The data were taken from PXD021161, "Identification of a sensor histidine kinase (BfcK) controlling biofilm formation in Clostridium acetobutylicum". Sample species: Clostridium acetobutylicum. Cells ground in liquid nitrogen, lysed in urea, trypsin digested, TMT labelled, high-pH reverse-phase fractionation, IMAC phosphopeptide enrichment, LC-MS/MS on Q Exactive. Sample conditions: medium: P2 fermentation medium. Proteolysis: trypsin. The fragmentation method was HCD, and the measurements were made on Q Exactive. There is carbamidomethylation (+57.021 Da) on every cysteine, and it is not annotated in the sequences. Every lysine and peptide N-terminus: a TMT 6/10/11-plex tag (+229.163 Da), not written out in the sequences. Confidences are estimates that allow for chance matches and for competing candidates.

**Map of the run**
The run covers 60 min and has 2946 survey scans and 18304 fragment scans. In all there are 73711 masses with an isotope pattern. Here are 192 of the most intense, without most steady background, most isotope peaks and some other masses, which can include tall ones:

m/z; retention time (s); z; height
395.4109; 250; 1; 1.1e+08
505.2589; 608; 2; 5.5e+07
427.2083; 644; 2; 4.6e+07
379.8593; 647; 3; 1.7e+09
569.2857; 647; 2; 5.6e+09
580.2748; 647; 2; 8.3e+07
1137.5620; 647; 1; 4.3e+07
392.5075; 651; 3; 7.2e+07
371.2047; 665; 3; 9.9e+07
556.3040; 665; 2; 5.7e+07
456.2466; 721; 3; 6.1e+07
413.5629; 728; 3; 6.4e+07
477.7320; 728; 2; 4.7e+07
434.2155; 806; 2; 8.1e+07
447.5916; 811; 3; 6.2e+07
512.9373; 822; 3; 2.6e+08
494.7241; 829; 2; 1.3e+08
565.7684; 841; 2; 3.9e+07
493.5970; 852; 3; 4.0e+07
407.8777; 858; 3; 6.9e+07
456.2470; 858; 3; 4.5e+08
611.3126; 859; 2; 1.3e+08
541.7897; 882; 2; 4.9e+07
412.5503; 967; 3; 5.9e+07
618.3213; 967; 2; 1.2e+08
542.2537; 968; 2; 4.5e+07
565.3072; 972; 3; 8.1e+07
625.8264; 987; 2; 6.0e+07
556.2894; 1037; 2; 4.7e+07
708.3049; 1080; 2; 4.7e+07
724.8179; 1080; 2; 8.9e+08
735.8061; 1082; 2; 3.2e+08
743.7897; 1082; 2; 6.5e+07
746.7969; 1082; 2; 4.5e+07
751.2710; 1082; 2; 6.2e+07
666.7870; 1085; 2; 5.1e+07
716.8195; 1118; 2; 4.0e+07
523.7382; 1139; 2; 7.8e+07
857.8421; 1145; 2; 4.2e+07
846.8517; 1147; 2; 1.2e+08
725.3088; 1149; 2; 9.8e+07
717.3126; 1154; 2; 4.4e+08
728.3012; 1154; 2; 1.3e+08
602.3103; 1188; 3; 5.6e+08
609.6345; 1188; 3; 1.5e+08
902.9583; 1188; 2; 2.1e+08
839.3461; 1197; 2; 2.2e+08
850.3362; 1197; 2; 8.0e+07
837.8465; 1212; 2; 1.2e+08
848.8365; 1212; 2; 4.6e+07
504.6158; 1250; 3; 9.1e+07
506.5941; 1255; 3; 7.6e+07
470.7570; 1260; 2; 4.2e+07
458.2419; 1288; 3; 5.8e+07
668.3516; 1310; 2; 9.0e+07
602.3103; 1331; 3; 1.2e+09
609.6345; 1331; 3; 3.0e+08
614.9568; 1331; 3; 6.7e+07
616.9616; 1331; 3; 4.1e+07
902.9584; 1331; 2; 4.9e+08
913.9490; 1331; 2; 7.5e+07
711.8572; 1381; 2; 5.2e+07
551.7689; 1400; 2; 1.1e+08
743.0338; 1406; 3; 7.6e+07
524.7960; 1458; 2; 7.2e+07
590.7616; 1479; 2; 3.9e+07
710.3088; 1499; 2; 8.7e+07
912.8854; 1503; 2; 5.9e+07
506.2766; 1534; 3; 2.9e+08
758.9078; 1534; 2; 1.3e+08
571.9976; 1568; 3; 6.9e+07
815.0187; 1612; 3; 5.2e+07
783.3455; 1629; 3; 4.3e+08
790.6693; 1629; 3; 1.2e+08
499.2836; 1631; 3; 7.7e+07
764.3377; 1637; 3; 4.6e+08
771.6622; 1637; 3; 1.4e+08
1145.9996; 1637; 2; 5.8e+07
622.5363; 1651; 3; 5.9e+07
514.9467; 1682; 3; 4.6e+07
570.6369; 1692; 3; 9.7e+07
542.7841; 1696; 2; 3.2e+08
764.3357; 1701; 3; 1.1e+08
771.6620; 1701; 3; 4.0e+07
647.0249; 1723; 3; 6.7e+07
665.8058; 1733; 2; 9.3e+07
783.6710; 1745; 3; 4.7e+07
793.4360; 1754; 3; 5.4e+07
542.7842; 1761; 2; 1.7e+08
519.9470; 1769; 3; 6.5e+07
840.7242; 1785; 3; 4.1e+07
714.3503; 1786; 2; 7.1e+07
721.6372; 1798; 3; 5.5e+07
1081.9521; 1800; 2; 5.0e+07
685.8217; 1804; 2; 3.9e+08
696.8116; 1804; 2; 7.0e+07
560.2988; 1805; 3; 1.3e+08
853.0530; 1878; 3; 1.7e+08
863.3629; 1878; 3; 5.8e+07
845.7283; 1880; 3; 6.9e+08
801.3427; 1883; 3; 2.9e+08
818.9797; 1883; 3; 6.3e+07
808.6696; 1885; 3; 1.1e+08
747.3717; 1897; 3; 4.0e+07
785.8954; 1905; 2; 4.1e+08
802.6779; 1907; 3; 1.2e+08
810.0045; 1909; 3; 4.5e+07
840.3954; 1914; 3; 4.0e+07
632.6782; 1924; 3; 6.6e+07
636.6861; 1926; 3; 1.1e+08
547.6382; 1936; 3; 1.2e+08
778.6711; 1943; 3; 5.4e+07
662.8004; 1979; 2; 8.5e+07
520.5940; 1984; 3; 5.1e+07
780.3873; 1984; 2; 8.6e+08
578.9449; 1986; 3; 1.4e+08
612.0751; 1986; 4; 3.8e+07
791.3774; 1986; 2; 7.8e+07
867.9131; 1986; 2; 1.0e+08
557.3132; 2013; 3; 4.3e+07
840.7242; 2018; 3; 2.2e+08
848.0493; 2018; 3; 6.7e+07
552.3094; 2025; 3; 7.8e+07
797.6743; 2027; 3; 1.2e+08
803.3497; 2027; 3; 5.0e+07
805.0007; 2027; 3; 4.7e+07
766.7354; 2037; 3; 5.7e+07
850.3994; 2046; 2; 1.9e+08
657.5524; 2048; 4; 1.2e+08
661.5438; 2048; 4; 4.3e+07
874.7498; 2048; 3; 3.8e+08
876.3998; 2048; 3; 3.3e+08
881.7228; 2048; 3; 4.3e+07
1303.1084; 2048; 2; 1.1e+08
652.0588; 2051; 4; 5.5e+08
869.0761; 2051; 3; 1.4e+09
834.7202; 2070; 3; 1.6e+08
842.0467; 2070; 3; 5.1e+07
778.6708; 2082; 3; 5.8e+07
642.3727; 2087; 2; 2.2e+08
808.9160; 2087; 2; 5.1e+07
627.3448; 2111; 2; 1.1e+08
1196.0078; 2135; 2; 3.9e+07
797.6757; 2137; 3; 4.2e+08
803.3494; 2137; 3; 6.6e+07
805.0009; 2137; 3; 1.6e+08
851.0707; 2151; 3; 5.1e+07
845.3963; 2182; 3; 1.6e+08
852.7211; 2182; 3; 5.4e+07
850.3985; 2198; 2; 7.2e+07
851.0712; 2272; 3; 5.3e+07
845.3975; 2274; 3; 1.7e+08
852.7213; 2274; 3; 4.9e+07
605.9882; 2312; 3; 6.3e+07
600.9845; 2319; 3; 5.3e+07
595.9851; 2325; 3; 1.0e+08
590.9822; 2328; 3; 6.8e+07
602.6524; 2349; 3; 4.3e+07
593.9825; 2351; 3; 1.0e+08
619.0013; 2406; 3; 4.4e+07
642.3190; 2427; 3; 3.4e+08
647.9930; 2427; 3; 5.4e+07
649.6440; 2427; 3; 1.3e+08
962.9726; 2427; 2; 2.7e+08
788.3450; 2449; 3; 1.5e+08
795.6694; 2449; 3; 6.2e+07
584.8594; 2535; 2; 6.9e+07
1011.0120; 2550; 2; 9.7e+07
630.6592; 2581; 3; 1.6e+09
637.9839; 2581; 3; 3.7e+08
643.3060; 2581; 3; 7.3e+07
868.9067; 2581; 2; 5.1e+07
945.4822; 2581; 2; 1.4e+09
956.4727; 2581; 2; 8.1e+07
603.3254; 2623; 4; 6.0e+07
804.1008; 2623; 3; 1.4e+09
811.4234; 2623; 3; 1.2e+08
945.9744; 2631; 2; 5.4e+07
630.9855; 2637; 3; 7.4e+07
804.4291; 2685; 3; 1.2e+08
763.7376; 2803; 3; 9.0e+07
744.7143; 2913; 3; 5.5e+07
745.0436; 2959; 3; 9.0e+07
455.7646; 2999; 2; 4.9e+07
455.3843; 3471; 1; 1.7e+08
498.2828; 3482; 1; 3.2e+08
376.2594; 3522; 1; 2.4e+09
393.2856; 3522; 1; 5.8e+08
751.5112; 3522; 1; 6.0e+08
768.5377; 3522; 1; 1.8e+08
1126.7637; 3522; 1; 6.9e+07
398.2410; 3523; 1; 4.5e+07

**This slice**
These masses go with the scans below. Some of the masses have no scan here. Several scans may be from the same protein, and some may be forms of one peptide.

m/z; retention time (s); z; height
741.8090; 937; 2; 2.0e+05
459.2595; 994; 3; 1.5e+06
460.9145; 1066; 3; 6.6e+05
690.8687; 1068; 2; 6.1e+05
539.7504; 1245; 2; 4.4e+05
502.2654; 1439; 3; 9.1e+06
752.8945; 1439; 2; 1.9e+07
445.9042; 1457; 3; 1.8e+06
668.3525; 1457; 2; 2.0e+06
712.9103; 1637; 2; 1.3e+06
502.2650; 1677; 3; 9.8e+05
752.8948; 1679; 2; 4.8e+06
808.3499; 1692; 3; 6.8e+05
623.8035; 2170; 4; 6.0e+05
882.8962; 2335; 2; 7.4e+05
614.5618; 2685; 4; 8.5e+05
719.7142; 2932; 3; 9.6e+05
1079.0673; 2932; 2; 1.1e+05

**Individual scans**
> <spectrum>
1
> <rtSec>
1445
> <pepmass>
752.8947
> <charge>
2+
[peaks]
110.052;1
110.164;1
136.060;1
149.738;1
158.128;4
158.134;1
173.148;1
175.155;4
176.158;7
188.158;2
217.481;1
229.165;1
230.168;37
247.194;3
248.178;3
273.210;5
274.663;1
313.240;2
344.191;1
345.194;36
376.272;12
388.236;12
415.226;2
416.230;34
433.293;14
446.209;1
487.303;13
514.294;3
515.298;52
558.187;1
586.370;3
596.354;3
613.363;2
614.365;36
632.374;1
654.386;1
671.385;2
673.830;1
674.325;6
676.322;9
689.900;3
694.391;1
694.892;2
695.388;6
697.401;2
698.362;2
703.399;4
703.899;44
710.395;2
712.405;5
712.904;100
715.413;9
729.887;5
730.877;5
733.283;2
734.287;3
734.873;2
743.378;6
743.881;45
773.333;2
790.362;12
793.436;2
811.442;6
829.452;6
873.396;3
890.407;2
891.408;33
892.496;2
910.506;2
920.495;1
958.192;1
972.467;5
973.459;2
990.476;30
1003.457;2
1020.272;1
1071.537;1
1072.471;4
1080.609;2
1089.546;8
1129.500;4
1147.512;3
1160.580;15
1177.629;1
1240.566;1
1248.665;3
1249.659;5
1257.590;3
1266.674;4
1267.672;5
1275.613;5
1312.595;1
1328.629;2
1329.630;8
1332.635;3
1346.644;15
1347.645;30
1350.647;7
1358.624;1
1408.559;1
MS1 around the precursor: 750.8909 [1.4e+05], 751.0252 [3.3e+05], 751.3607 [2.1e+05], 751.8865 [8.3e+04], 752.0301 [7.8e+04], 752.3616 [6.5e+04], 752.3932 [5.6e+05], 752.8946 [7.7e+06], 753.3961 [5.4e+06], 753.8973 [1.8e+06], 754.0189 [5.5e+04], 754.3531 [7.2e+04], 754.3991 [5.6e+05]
Putative peptide: DAVVTNY(+79.97)GK [secure]
Source protein: Pyruvate:ferredoxin oxidoreductase (CA_C2229, Q97GY6)
Peak annotations:
y1+ +K 376.27
y2+ +G 433.29
y3+ +Y(+79.97) 676.32
y4+ +N 790.36
y5+ +T 891.41
y5++ 446.21
y6+ +V 990.48
y7+ +V 1089.55
y8+ +A 1160.58
b1+ +D 345.19
b2+ +A 416.23
b3+ +V 515.30
b4+ +V 614.37
b5+ +T 715.41
b6+ +N 829.45
b7+ +Y(+79.97) 1072.47
b8+ +G 1129.50
y4-NH3+ 773.33
y5-H2O+ 873.40
y6-H2O+ 972.47
y7-H2O+ 1071.54
b4-H2O+ 596.35
b5-H2O+ 697.40
b6-H2O+ 811.44
a2+ 388.24
a3+ 487.30
a4+ 586.37
precursor-H3PO4++ 703.90
precursor-H2O++ 743.88
int. VTNY(+79.97) 558.19
cleaved tag 230.17

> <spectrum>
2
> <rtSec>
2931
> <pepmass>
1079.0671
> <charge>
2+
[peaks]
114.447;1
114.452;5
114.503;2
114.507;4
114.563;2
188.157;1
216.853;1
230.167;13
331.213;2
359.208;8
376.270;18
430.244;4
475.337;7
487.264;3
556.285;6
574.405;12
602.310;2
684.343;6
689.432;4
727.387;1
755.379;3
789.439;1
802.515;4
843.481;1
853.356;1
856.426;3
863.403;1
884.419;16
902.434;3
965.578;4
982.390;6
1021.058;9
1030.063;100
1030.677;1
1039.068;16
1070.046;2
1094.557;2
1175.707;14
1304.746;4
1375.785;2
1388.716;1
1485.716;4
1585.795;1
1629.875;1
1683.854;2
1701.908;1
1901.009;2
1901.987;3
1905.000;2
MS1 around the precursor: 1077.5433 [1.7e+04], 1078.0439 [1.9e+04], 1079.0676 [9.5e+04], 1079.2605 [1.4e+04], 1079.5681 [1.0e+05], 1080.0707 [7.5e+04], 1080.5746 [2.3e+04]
Putative peptide: EAGS(+79.97)QAEPLYLDVVK [secure]
Source protein: Pyruvate:ferredoxin oxidoreductase (CA_C2229, Q97GY6)
Peak annotations:
y1+ +K 376.27
y2+ +V 475.34
y3+ +V 574.41
y4+ +D 689.43
y5+ +L 802.52
y6+ +Y 965.58
y8+ +PL 1175.71
y9+ +E 1304.75
y10+ +A 1375.79
b1+ +E 359.21
b2+ +A 430.24
b3+ +G 487.26
b6+ +S(+79.97)QA 853.36
b7+ +E 982.39
y13-H3PO4+ 1629.88
b4-H3PO4+ 556.29
b5-H3PO4+ 684.34
b6-H3PO4+ 755.38
b7-H3PO4+ 884.42
b9-H3PO4+ 1094.56
b12-H3PO4+ 1485.72
b14-H3PO4+ 1683.85
a1+ 331.21
precursor-H3PO4++ 1030.06
precursor-H2O++ 1070.05
int. PLYLD 602.31
cleaved tag 230.17

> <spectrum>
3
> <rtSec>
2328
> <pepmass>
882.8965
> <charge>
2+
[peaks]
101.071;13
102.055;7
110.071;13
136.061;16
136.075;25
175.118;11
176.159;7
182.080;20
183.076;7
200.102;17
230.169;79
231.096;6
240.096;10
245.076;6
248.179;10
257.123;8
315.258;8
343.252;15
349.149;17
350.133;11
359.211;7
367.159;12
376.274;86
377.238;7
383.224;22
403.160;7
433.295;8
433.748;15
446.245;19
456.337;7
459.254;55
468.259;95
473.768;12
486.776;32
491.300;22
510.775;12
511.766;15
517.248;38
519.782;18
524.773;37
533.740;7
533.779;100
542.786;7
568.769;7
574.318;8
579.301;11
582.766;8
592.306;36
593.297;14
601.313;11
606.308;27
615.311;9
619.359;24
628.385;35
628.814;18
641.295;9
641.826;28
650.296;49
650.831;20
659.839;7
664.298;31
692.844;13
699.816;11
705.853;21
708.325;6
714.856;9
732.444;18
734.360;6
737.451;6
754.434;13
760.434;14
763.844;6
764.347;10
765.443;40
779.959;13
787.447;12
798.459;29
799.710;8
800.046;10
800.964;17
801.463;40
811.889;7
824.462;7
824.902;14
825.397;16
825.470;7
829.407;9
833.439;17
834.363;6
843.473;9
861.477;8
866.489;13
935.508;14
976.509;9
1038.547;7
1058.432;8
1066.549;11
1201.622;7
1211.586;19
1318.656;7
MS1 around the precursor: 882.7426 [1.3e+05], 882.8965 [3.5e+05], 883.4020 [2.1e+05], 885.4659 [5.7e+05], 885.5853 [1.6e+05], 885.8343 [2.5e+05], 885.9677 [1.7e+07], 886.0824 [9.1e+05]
Putative peptide: IIGDHTS(+79.97)MYAQGY [secure]
Source protein: Pyruvate:ferredoxin oxidoreductase (CA_C2229, Q97GY6)
Peak annotations:
y1+ +Y 182.08
y3+ +QG 367.16
b1+ +I 343.25
b2+ +I 456.34
b4+ +GD 628.39
b5+ +H 765.44
b6+ +T 866.49
b6++ 433.75
b7++ +S(+79.97) 517.25
b8++ +M 582.77
b9++ +Y 664.30
b10++ +A 699.82
b11++ +Q 763.84
y3-H2O+ 349.15
y3-NH3+ 350.13
b7-H3PO4+ 935.51
b7-H3PO4++ 468.26
b8-H3PO4+ 1066.55
b8-H3PO4++ 533.78
b9-H3PO4++ 615.31
b10-H3PO4++ 650.83
b11-H3PO4++ 714.86
a1+ 315.26
a5+ 737.45
int. AQG 257.12
imm. Q 101.07
imm. H 110.07
imm. Y 136.08
cleaved tag 230.17
b11++ isotope 764.35

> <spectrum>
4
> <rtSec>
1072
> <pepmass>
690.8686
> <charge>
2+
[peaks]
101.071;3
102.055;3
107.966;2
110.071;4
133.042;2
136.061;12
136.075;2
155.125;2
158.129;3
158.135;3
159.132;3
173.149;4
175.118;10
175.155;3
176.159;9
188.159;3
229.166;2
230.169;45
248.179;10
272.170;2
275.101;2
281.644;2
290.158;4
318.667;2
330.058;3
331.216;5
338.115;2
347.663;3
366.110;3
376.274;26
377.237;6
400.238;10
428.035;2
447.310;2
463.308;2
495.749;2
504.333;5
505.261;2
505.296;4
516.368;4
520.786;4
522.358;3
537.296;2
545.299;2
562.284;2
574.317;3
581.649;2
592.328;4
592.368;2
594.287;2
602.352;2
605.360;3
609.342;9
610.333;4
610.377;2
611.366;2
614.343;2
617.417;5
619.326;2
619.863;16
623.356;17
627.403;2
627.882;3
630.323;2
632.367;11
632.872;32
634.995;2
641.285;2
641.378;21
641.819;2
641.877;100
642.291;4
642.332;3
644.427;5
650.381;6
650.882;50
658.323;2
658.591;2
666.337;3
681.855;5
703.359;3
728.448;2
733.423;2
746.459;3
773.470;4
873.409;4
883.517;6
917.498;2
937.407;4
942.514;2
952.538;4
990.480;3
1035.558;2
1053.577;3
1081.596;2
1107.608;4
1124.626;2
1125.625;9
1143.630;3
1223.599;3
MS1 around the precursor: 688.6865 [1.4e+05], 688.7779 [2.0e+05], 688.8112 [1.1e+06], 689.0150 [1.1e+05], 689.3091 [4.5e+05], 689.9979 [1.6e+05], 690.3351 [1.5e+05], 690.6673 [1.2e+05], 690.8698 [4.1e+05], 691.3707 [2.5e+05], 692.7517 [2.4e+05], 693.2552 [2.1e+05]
Putative peptide: TS(+79.97)HEIQK [secure]
Source protein: Pyruvate:ferredoxin oxidoreductase (CA_C2229, Q97GY6)
Peak annotations:
y1+ +K 376.27
y2+ +Q 504.33
y3+ +I 617.42
y4+ +E 746.46
y5+ +H 883.52
b1+ +T 331.22
y4-H2O+ 728.45
y6-H3PO4+ 952.54
b2-H3PO4+ 400.24
b3-H3PO4+ 537.30
b4-H3PO4+ 666.34
precursor-H3PO4++ 641.88
precursor-H2O++ 681.86
imm. Q 101.07
imm. E 102.06
imm. H 110.07
cleaved tag 230.17

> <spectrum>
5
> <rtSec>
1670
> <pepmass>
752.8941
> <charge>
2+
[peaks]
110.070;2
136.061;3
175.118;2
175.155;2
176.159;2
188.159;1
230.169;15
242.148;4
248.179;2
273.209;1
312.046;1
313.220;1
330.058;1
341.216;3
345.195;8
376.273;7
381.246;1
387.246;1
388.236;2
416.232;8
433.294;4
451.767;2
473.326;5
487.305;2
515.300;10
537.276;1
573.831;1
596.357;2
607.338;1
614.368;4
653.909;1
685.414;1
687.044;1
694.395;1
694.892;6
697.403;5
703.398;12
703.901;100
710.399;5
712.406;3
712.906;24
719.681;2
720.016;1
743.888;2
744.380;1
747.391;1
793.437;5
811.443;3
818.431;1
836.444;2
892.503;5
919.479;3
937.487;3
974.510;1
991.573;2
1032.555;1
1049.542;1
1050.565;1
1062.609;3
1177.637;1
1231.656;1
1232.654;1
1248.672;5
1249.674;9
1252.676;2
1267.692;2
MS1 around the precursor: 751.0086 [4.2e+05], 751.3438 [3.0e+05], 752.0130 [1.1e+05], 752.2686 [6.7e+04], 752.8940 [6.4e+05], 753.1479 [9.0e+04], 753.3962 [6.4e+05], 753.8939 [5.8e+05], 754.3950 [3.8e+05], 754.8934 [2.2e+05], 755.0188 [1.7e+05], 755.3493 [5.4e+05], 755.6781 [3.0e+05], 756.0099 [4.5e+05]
The same precursor as scan 1, but 4 min later. A modification may sit on another residue here, which would move the fragments between the two sites. Recurring here: scan 1's b1+, b2+, b3+, b4+, y1+ and y2+.
Putative peptide: DAVVT(+79.97)NYGK [secure]
Source protein: Pyruvate:ferredoxin oxidoreductase (CA_C2229, Q97GY6)
Peak annotations:
y1+ +K 376.27
y2+ +G 433.29
y3+ +Y 596.36
y4+ +N 710.40
b1+ +D 345.20
b2+ +A 416.23
b3+ +V 515.30
b4+ +V 614.37
y5-H3PO4+ 793.44
y6-H3PO4+ 892.50
y7-H3PO4+ 991.57
y8-H3PO4+ 1062.61
b5-H3PO4+ 697.40
b6-H3PO4+ 811.44
b7-H3PO4+ 974.51
a2+ 388.24
a3+ 487.31
precursor-H3PO4++ 703.90
precursor-H2O++ 743.89
precursor-NH3++ 744.38
cleaved tag 230.17

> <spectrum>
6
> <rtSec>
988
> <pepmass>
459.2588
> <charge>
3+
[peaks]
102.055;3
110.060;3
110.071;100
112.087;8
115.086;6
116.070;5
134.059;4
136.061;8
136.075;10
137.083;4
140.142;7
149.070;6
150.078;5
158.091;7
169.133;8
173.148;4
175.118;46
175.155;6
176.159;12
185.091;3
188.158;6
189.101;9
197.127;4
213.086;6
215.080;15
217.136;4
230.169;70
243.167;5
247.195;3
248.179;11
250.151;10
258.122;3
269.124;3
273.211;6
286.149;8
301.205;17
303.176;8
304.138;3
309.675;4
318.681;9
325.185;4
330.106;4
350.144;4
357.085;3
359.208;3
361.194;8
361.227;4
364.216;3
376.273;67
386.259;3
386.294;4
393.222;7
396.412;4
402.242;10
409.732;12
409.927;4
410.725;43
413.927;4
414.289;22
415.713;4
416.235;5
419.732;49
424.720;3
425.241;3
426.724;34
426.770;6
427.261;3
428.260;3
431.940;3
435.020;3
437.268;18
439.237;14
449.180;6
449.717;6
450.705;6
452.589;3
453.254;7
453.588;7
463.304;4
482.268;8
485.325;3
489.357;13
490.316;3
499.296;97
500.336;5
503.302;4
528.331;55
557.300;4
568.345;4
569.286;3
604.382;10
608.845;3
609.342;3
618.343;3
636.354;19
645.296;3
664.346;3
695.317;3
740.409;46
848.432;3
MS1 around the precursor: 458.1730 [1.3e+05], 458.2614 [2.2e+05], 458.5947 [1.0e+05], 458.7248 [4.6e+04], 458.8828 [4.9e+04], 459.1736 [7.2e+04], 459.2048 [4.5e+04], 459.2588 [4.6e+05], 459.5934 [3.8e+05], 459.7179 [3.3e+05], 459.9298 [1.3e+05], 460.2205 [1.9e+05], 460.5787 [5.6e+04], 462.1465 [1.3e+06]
Putative peptide: ALNPDHPVQR [secure]
Source protein: Pyruvate:ferredoxin oxidoreductase (CA_C2229, Q97GY6)
Peak annotations:
y1+ +R 175.12
y2+ +Q 303.18
y3+ +V 402.24
y4+ +P 499.30
y4++ 250.15
y5+ +H 636.35
y5++ 318.68
y7+ +PD 848.43
y7++ 424.72
b1+ +A 301.21
b2+ +L 414.29
b3+ +N 528.33
b5+ +PD 740.41
b6++ +H 439.24
y1-NH3+ 158.09
y2-NH3+ 286.15
y4-NH3+ 482.27
y7-H2O++ 415.71
a1+ 273.21
a2+ 386.29
a3+ 500.34
precursor-H2O+++ 453.25
int. PV-CO 169.13
int. PD-CO 185.09
int. PV 197.13
int. PD 213.09
int. LNP 325.19
int. PDH 350.14
imm. H 110.07
imm. R-NH3 112.09
cleaved tag 230.17
precursor-H2O+++ isotope 453.59

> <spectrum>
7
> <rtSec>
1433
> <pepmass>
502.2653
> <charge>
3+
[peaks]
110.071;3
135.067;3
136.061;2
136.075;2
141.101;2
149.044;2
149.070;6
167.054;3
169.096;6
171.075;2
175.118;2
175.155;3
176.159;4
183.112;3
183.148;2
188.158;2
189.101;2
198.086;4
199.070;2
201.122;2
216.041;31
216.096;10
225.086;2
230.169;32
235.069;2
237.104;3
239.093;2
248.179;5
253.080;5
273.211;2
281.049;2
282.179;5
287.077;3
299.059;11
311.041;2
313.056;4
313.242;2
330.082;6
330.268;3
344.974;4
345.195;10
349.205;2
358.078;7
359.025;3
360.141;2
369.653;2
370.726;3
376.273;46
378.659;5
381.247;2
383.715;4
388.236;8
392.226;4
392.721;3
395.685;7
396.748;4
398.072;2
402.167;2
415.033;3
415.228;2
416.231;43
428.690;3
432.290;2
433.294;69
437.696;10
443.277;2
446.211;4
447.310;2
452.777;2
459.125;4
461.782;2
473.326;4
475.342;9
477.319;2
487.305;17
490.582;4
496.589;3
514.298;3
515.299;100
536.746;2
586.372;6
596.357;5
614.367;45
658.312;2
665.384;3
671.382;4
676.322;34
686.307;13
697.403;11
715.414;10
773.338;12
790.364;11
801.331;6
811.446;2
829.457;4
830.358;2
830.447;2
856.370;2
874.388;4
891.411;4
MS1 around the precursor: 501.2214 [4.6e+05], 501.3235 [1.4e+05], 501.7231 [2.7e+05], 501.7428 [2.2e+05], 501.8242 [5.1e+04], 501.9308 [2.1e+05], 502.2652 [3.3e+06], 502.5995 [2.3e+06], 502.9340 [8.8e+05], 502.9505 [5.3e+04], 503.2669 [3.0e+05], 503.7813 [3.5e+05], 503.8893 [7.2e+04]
The same neutral mass as scan 5, in a different charge state, but 4 min earlier. A modification may sit on another residue here, which would move the fragments between the two sites. Recurring here: that scan's b1+, b2+, b3+, b4+, y1+ and y2+.
Putative peptide: DAVVTNY(+79.97)GK [secure]
Source protein: Pyruvate:ferredoxin oxidoreductase (CA_C2229, Q97GY6)
Peak annotations:
y1+ +K 376.27
y2+ +G 433.29
y3+ +Y(+79.97) 676.32
y4+ +N 790.36
y4++ 395.69
y5+ +T 891.41
y5++ 446.21
b1+ +D 345.20
b2+ +A 416.23
b3+ +V 515.30
b4+ +V 614.37
b5+ +T 715.41
b6+ +N 829.46
y3-H2O+ 658.31
y4-NH3+ 773.34
y5-NH3+ 874.39
y5-NH3++ 437.70
b4-H2O+ 596.36
b5-H2O+ 697.40
b6-H2O+ 811.45
a2+ 388.24
a3+ 487.31
a4+ 586.37
precursor-NH3+++ 496.59
int. VT-H2O 183.11
int. TN-H2O 198.09
int. VT 201.12
int. TN 216.10
int. NY(+79.97)-CO 330.08
int. NY(+79.97) 358.08
int. TNY(+79.97) 459.13
imm. Y 136.08
imm. Y(ph) 216.04
cleaved tag 230.17

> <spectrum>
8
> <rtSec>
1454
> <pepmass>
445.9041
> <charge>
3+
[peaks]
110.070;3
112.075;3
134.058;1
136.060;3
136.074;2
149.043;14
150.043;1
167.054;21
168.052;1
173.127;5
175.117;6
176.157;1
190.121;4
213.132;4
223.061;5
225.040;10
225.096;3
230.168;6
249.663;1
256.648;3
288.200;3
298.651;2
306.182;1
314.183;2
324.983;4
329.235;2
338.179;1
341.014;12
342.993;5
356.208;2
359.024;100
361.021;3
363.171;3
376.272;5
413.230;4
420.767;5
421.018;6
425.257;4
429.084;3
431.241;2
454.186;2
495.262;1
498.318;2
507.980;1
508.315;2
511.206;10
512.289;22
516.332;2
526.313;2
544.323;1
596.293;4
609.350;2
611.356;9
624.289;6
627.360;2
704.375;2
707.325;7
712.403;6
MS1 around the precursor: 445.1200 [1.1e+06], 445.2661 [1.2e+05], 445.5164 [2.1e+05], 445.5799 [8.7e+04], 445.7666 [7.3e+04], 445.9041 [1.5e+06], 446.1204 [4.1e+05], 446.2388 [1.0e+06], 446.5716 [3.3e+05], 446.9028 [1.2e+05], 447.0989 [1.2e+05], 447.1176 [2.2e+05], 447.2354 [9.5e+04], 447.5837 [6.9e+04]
Putative peptide: S(+79.97)GGITVSHLR [secure]
Source protein: Pyruvate:ferredoxin oxidoreductase (CA_C2229, Q97GY6)
Peak annotations:
y1+ +R 175.12
y2+ +L 288.20
y3+ +H 425.26
y3++ 213.13
y4+ +S 512.29
y4++ 256.65
y5+ +V 611.36
y5++ 306.18
y6+ +T 712.40
b2+ +S(+79.97)G 454.19
b3+ +G 511.21
b4+ +I 624.29
y4-NH3+ 495.26
b2-H3PO4+ 356.21
b3-H3PO4+ 413.23
b4-H3PO4+ 526.31
b5-H3PO4+ 627.36
b5-H2O+ 707.33
a4+ 596.29
int. SHL 338.18
imm. H 110.07
cleaved tag 230.17

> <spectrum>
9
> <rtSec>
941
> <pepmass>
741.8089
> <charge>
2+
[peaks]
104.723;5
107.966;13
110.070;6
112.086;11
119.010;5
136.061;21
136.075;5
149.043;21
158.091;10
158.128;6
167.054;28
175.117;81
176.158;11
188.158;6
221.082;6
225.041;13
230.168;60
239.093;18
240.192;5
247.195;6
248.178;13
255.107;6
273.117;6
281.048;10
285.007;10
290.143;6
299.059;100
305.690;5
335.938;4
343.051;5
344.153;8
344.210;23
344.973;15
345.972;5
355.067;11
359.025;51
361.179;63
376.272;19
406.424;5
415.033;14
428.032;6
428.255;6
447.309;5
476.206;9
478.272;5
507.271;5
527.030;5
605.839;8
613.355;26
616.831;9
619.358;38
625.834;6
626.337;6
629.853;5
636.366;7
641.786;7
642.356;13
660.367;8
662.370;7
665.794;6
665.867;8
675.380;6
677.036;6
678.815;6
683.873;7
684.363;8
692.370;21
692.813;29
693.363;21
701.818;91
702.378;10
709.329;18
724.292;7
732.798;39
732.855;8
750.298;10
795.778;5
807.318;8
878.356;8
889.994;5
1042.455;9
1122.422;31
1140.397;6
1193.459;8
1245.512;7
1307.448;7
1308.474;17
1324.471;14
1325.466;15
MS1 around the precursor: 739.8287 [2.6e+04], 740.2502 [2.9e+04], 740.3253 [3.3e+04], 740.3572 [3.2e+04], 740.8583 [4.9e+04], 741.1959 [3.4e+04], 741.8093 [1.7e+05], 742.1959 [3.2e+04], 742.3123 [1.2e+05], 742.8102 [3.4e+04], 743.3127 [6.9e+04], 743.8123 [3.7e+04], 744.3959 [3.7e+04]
Putative peptide: NYY(+79.97)GAEDADR [probable]; else NY(+79.97)YGAEDADR [outside chance]
Same sequence; the site is what is uncertain.
Source protein: Pyruvate:ferredoxin oxidoreductase (CA_C2229, Q97GY6)
Peak annotations, taking the likeliest candidate:
y1+ +R 175.12
y2+ +D 290.14
y3+ +A 361.18
y4+ +D 476.21
b1+ +N 344.21
b2+ +Y 507.27
b3+ +Y(+79.97) 750.30
b4+ +G 807.32
b5+ +A 878.36
b7+ +ED 1122.42
b8+ +A 1193.46
b9+ +D 1308.47
y1-NH3+ 158.09
y2-NH3+ 273.12
y3-NH3+ 344.15
precursor-H3PO4++ 692.81
precursor-H2O++ 732.80
imm. R-NH3 112.09
imm. Y 136.08
cleaved tag 230.17

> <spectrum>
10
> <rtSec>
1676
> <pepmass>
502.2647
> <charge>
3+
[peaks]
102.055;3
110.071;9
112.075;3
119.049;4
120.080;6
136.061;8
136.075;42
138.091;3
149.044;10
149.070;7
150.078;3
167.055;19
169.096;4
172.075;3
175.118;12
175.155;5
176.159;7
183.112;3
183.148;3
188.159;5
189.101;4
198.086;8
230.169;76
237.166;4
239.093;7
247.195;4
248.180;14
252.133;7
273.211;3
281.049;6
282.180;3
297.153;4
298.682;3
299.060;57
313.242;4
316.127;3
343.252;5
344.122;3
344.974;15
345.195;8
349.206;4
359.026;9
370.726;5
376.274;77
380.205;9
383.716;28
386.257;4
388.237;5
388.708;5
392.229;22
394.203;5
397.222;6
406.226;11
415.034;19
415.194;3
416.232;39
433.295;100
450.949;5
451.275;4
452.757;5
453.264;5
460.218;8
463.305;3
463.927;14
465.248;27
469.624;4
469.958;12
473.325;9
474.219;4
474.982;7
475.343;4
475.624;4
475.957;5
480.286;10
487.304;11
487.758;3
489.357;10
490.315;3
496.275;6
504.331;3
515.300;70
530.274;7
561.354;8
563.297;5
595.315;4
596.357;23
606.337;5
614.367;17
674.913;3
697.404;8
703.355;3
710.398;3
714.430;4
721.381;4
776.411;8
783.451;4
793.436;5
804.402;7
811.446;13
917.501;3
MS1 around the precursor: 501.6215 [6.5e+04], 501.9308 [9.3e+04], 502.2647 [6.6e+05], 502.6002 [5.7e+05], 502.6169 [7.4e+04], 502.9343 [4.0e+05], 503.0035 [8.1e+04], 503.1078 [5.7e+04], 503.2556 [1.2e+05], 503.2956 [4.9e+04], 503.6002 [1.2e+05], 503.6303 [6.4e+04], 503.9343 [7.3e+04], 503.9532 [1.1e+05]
The same neutral mass as scan 5, at another charge and at about the same time. Shared peaks include that scan's b1+, b2+, b3+, b4+, y1+, y2+, y3+ and y4+.
Putative peptide: DAVVT(+79.97)NYGK [secure]
Source protein: Pyruvate:ferredoxin oxidoreductase (CA_C2229, Q97GY6)
Peak annotations:
y1+ +K 376.27
y2+ +G 433.30
y3+ +Y 596.36
y3++ 298.68
y4+ +N 710.40
b1+ +D 345.20
b2+ +A 416.23
b3+ +V 515.30
b4+ +V 614.37
y5-H3PO4+ 793.44
y5-H3PO4++ 397.22
b5-H3PO4+ 697.40
b6-H3PO4+ 811.45
a2+ 388.24
a3+ 487.30
imm. Y 136.08
cleaved tag 230.17

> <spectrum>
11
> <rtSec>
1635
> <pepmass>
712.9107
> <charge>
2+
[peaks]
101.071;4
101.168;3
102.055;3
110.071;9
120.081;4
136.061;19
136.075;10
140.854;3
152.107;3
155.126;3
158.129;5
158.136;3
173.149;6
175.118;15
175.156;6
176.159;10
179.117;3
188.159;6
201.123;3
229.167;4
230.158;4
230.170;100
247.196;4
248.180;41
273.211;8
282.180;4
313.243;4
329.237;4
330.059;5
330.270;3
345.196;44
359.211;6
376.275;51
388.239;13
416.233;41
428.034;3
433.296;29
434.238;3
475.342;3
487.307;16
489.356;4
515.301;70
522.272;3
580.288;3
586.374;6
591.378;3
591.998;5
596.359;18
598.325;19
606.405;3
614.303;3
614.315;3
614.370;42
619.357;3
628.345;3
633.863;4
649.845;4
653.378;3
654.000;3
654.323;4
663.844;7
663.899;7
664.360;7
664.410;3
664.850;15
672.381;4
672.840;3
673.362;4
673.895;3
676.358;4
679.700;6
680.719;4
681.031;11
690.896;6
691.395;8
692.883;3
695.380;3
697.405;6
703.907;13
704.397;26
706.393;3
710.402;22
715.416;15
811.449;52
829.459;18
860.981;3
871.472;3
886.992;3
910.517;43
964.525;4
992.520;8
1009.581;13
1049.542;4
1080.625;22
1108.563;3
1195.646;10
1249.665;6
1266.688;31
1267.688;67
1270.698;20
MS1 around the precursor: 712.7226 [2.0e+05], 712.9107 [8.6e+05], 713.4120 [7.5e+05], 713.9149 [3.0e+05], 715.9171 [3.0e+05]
Relative to scan 10, this peptide measures about 79.97 Da lighter. The peaks in common include that scan's b1+, b2+, b3+, b4+, y1+, y2+, y3+ and y4+.
Putative peptide: DAVVTNYGK [secure]
Source protein: Pyruvate:ferredoxin oxidoreductase (CA_C2229, Q97GY6)
Peak annotations:
y1+ +K 376.28
y2+ +G 433.30
y3+ +Y 596.36
y4+ +N 710.40
y5+ +T 811.45
y6+ +V 910.52
y7+ +V 1009.58
y8+ +A 1080.63
b1+ +D 345.20
b2+ +A 416.23
b3+ +V 515.30
b4+ +V 614.37
b5+ +T 715.42
b6+ +N 829.46
b7+ +Y 992.52
b8+ +G 1049.54
b5-H2O+ 697.41
a2+ 388.24
a3+ 487.31
a4+ 586.37
a7+ 964.53
precursor-H2O++ 703.91
precursor-NH3++ 704.40
int. VT 201.12
imm. Y 136.08
cleaved tag 230.17

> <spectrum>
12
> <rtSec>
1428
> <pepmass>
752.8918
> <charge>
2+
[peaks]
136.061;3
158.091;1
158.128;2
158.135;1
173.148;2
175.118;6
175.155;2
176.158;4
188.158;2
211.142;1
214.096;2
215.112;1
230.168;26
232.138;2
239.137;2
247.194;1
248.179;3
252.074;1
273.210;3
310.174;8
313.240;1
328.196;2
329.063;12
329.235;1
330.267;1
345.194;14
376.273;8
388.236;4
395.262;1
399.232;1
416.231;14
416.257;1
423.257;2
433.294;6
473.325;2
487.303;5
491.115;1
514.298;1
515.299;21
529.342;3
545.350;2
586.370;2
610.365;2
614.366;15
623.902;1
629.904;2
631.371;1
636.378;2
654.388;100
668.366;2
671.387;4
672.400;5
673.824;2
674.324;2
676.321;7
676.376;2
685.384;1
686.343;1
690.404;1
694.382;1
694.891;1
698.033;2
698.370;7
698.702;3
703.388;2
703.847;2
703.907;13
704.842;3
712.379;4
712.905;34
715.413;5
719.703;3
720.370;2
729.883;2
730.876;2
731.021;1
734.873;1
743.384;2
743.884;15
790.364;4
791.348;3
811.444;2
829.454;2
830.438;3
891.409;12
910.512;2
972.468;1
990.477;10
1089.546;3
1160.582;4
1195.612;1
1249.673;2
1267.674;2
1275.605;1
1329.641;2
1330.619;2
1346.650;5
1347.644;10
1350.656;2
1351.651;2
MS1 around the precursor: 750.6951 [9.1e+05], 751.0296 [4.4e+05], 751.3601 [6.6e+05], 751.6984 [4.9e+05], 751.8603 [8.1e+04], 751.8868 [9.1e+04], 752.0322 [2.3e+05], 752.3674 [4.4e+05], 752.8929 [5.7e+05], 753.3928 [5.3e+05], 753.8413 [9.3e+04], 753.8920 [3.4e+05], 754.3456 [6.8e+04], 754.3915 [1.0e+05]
The same neutral mass as scan 10, in a different charge state, but 4 min earlier. A modification may sit on another residue here, which would move the fragments between the two sites. Recurring here: scan 10's b1+, b2+, b3+, b4+, y1+ and y2+.
Putative peptide: DAVVTNY(+79.97)GK [secure]
Source protein: Pyruvate:ferredoxin oxidoreductase (CA_C2229, Q97GY6)
Peak annotations:
y1+ +K 376.27
y2+ +G 433.29
y3+ +Y(+79.97) 676.32
y4+ +N 790.36
y5+ +T 891.41
y6+ +V 990.48
y7+ +V 1089.55
y8+ +A 1160.58
b1+ +D 345.19
b2+ +A 416.23
b3+ +V 515.30
b4+ +V 614.37
b5+ +T 715.41
b6+ +N 829.45
y6-H2O+ 972.47
b6-H2O+ 811.44
a2+ 388.24
a3+ 487.30
a4+ 586.37
precursor-H3PO4++ 703.91
precursor-H2O++ 743.88
cleaved tag 230.17

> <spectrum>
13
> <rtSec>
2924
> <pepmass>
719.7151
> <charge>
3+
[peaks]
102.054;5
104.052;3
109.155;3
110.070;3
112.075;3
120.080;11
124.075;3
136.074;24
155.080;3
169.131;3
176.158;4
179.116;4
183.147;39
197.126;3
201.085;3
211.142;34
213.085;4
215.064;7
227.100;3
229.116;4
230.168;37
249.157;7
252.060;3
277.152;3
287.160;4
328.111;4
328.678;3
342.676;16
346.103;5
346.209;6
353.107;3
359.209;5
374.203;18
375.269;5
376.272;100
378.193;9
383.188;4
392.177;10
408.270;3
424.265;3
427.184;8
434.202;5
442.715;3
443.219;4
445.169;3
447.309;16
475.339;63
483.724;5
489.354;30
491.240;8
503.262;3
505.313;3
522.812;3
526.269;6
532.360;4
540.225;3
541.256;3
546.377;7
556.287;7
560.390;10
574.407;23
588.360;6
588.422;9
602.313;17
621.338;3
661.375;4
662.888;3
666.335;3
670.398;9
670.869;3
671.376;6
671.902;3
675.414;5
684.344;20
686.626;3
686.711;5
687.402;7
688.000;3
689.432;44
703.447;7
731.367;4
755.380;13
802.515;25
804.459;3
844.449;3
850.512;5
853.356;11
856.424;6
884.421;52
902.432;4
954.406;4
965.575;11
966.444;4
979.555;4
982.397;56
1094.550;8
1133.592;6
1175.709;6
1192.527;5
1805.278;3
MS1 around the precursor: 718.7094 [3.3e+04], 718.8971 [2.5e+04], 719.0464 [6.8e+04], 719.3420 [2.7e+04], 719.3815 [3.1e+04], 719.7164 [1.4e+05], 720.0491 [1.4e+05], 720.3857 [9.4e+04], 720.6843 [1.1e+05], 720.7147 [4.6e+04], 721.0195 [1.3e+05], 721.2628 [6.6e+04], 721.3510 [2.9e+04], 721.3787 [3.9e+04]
The same neutral mass as scan 2, at another charge and at about the same time. The peaks in common include that scan's b7+, y1+, y2+, y3+, y4+, y5+, y6+ and y8+.
Putative peptide: EAGS(+79.97)QAEPLYLDVVK [secure]
Source protein: Pyruvate:ferredoxin oxidoreductase (CA_C2229, Q97GY6)
Peak annotations:
y1+ +K 376.27
y2+ +V 475.34
y3+ +V 574.41
y4+ +D 689.43
y5+ +L 802.52
y6+ +Y 965.58
y8+ +PL 1175.71
y8++ 588.36
b1+ +E 359.21
b6+ 853.36
b7+ +E 982.40
b9+ +PL 1192.53
b4-H3PO4+ 556.29
b5-H3PO4+ 684.34
b6-H3PO4+ 755.38
b7-H3PO4+ 884.42
b9-H3PO4+ 1094.55
a7+ 954.41
int. PL-CO 183.15
int. AE 201.09
int. PL 211.14
int. EP 227.10
int. LD 229.12
int. LY-CO 249.16
int. LY 277.15
int. PLY 374.20
int. YLD 392.18
int. PLYLD 602.31
imm. E 102.05
imm. Y 136.07
cleaved tag 230.17

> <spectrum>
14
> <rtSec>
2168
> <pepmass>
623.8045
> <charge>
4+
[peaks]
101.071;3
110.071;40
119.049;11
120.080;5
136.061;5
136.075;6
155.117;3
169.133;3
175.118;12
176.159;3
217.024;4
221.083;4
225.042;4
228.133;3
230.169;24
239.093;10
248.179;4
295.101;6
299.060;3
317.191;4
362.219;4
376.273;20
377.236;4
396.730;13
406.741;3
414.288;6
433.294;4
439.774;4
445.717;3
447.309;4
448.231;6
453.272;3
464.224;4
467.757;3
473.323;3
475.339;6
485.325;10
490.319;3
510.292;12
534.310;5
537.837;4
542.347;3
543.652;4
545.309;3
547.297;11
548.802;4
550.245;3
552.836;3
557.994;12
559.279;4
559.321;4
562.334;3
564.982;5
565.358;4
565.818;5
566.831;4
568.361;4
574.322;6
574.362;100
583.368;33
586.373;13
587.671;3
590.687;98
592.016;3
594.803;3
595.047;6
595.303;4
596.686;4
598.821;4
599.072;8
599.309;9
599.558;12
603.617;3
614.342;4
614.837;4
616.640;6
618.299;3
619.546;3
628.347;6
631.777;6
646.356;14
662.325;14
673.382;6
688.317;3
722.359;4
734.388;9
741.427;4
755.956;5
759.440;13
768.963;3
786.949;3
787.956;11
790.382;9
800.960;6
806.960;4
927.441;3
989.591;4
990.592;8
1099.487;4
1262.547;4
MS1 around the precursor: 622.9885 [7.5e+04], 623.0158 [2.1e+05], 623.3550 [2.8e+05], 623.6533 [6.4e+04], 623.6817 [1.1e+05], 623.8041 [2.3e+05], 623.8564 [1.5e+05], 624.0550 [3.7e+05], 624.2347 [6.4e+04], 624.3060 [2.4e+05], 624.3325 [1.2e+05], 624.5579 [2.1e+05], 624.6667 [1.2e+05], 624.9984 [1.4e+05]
Putative peptide: ALATHS(+79.97)LNIYGDHQDVMAAR [secure]
Source protein: Pyruvate:ferredoxin oxidoreductase (CA_C2229, Q97GY6)
Peak annotations:
y1+ +R 175.12
y3+ +AA 317.19
y4+ +M 448.23
y5+ +V 547.30
y6+ +D 662.33
y7+ +Q 790.38
y8+ +H 927.44
y8++ 464.22
y10+ +GD 1099.49
y10++ 550.25
y11+ +Y 1262.55
y11++ 631.78
y12++ +I 688.32
b2+ +AL 414.29
b3+ +A 485.33
b4+ +T 586.37
b5++ +H 362.22
b6++ +S(+79.97) 445.72
b8++ +LN 559.28
b4-H2O+ 568.36
b6-H3PO4++ 396.73
b7-H3PO4++ 453.27
b8-H3PO4++ 510.29
b9-H3PO4++ 566.83
b12-H3PO4++ 734.39
precursor-H3PO4++++ 599.31
precursor-NH3++++ 619.55
imm. Q 101.07
imm. H 110.07
imm. Y 136.08
cleaved tag 230.17
precursor-H3PO4++++ isotope 599.56

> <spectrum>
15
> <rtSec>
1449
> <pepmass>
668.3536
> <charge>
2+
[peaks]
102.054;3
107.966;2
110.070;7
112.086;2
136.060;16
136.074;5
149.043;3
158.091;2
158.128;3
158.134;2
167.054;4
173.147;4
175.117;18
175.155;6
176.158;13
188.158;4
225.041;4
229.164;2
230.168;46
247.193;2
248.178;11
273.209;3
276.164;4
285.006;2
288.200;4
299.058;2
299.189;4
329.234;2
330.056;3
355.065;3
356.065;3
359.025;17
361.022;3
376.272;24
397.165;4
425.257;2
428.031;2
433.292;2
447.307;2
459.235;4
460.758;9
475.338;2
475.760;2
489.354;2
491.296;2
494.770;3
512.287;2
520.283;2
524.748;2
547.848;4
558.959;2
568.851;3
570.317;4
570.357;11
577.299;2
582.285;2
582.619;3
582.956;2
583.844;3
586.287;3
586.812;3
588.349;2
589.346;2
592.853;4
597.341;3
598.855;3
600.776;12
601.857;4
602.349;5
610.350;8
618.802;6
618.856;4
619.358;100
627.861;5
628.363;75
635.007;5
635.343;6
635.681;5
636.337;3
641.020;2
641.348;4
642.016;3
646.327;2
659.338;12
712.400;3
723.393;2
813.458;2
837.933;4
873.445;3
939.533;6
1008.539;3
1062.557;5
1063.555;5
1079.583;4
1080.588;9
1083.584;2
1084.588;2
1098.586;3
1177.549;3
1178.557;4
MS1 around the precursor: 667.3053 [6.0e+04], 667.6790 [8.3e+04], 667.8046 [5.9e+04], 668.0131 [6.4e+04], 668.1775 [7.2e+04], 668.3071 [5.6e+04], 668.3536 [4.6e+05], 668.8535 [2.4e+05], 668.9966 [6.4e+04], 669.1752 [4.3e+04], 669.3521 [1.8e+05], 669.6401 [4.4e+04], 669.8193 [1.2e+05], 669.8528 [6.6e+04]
Same neutral mass as scan 8, at another charge and at about the same time. Recurring here: scan 8's y1+, y2+, y3+, y4+ and y6+.
Putative peptide: S(+79.97)GGITVSHLR [secure]
Source protein: Pyruvate:ferredoxin oxidoreductase (CA_C2229, Q97GY6)
Peak annotations:
y1+ +R 175.12
y2+ +L 288.20
y3+ +H 425.26
y4+ +S 512.29
y6+ +TV 712.40
y9+ +GGI 939.53
b1+ +S(+79.97) 397.17
b8++ 524.75
y1-NH3+ 158.09
b7-H3PO4+ 813.46
b8-H3PO4++ 475.76
precursor-H3PO4++ 619.36
precursor-H2O++ 659.34
imm. H 110.07
imm. R-NH3 112.09
cleaved tag 230.17

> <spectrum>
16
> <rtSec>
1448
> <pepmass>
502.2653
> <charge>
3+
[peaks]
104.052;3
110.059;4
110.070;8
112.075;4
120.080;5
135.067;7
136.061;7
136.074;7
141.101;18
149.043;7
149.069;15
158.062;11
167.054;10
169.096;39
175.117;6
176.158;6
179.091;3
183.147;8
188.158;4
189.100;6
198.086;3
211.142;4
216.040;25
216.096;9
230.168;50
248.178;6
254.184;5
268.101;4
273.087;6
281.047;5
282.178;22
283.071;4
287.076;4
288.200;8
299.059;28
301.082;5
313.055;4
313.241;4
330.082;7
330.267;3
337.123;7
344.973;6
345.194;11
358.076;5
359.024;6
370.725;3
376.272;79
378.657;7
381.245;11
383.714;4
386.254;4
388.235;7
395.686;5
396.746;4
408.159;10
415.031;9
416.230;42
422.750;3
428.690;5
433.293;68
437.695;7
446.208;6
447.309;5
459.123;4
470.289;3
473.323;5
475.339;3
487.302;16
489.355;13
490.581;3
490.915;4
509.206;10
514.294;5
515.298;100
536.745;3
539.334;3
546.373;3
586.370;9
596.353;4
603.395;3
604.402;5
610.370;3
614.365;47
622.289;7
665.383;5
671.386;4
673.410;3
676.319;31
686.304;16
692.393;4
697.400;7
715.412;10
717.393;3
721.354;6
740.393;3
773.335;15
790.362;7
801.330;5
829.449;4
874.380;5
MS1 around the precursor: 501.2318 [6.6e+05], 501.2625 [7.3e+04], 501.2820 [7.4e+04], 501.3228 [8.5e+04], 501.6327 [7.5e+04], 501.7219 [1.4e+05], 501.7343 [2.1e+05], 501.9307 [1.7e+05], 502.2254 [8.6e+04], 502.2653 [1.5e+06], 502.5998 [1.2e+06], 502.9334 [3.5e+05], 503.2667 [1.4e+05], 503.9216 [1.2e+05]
The same precursor as scan 7 and at about the same time. Recurring here: scan 7's b5+, b6+, y1+, y2+, y3+, y4+, y4++ and y5++.
Putative peptide: DAVVTNY(+79.97)GK [secure]
Source protein: Pyruvate:ferredoxin oxidoreductase (CA_C2229, Q97GY6)
Peak annotations:
y1+ +K 376.27
y2+ +G 433.29
y3+ +Y(+79.97) 676.32
y4+ +N 790.36
y4++ 395.69
y5++ +T 446.21
b1+ +D 345.19
b2+ +A 416.23
b3+ +V 515.30
b4+ +V 614.37
b5+ +T 715.41
b6+ +N 829.45
y4-NH3+ 773.34
y5-NH3+ 874.38
y5-NH3++ 437.70
b4-H2O+ 596.35
b5-H2O+ 697.40
a2+ 388.24
a3+ 487.30
a4+ 586.37
int. TN-H2O 198.09
int. TN 216.10
int. NY(+79.97)-CO 330.08
int. NY(+79.97) 358.08
int. TNY(+79.97) 459.12
imm. Y 136.07
imm. Y(ph) 216.04
cleaved tag 230.17

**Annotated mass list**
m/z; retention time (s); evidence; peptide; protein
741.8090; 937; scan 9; NYY(+79.97)GAEDADR (site uncertain); Pyruvate:ferredoxin oxidoreductase (Q97GY6)
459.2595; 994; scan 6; ALNPDHPVQR; Pyruvate:ferredoxin oxidoreductase (Q97GY6)
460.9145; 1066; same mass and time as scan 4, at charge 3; TS(+79.97)HEIQK; Pyruvate:ferredoxin oxidoreductase (Q97GY6)
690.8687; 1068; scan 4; TS(+79.97)HEIQK; Pyruvate:ferredoxin oxidoreductase (Q97GY6)
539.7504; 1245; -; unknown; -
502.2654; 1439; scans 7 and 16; DAVVTNY(+79.97)GK; Pyruvate:ferredoxin oxidoreductase (Q97GY6)
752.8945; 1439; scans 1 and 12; DAVVTNY(+79.97)GK; Pyruvate:ferredoxin oxidoreductase (Q97GY6)
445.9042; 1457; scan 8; S(+79.97)GGITVSHLR; Pyruvate:ferredoxin oxidoreductase (Q97GY6)
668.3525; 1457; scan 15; S(+79.97)GGITVSHLR; Pyruvate:ferredoxin oxidoreductase (Q97GY6)
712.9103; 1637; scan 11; DAVVTNYGK; Pyruvate:ferredoxin oxidoreductase (Q97GY6)
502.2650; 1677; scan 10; DAVVT(+79.97)NYGK; Pyruvate:ferredoxin oxidoreductase (Q97GY6)
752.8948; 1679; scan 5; DAVVT(+79.97)NYGK; Pyruvate:ferredoxin oxidoreductase (Q97GY6)
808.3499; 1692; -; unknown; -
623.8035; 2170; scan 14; ALATHS(+79.97)LNIYGDHQDVMAAR; Pyruvate:ferredoxin oxidoreductase (Q97GY6)
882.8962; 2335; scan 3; IIGDHTS(+79.97)MYAQGY; Pyruvate:ferredoxin oxidoreductase (Q97GY6)
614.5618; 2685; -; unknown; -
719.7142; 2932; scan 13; EAGS(+79.97)QAEPLYLDVVK; Pyruvate:ferredoxin oxidoreductase (Q97GY6)
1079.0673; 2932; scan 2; EAGS(+79.97)QAEPLYLDVVK; Pyruvate:ferredoxin oxidoreductase (Q97GY6)

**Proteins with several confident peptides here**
- Scans 1, 2, 3, 4, 5, 6, 7, 8, 9, 10, 11, 12, 13, 14, 15 and 16: 8 peptides of Pyruvate:ferredoxin oxidoreductase (CA_C2229, Q97GY6). These scans cover residues 114-133, 175-181, 206-215, 261-270, 331-345, 439-451, 459-468 and 583-591 of its 1171 residues.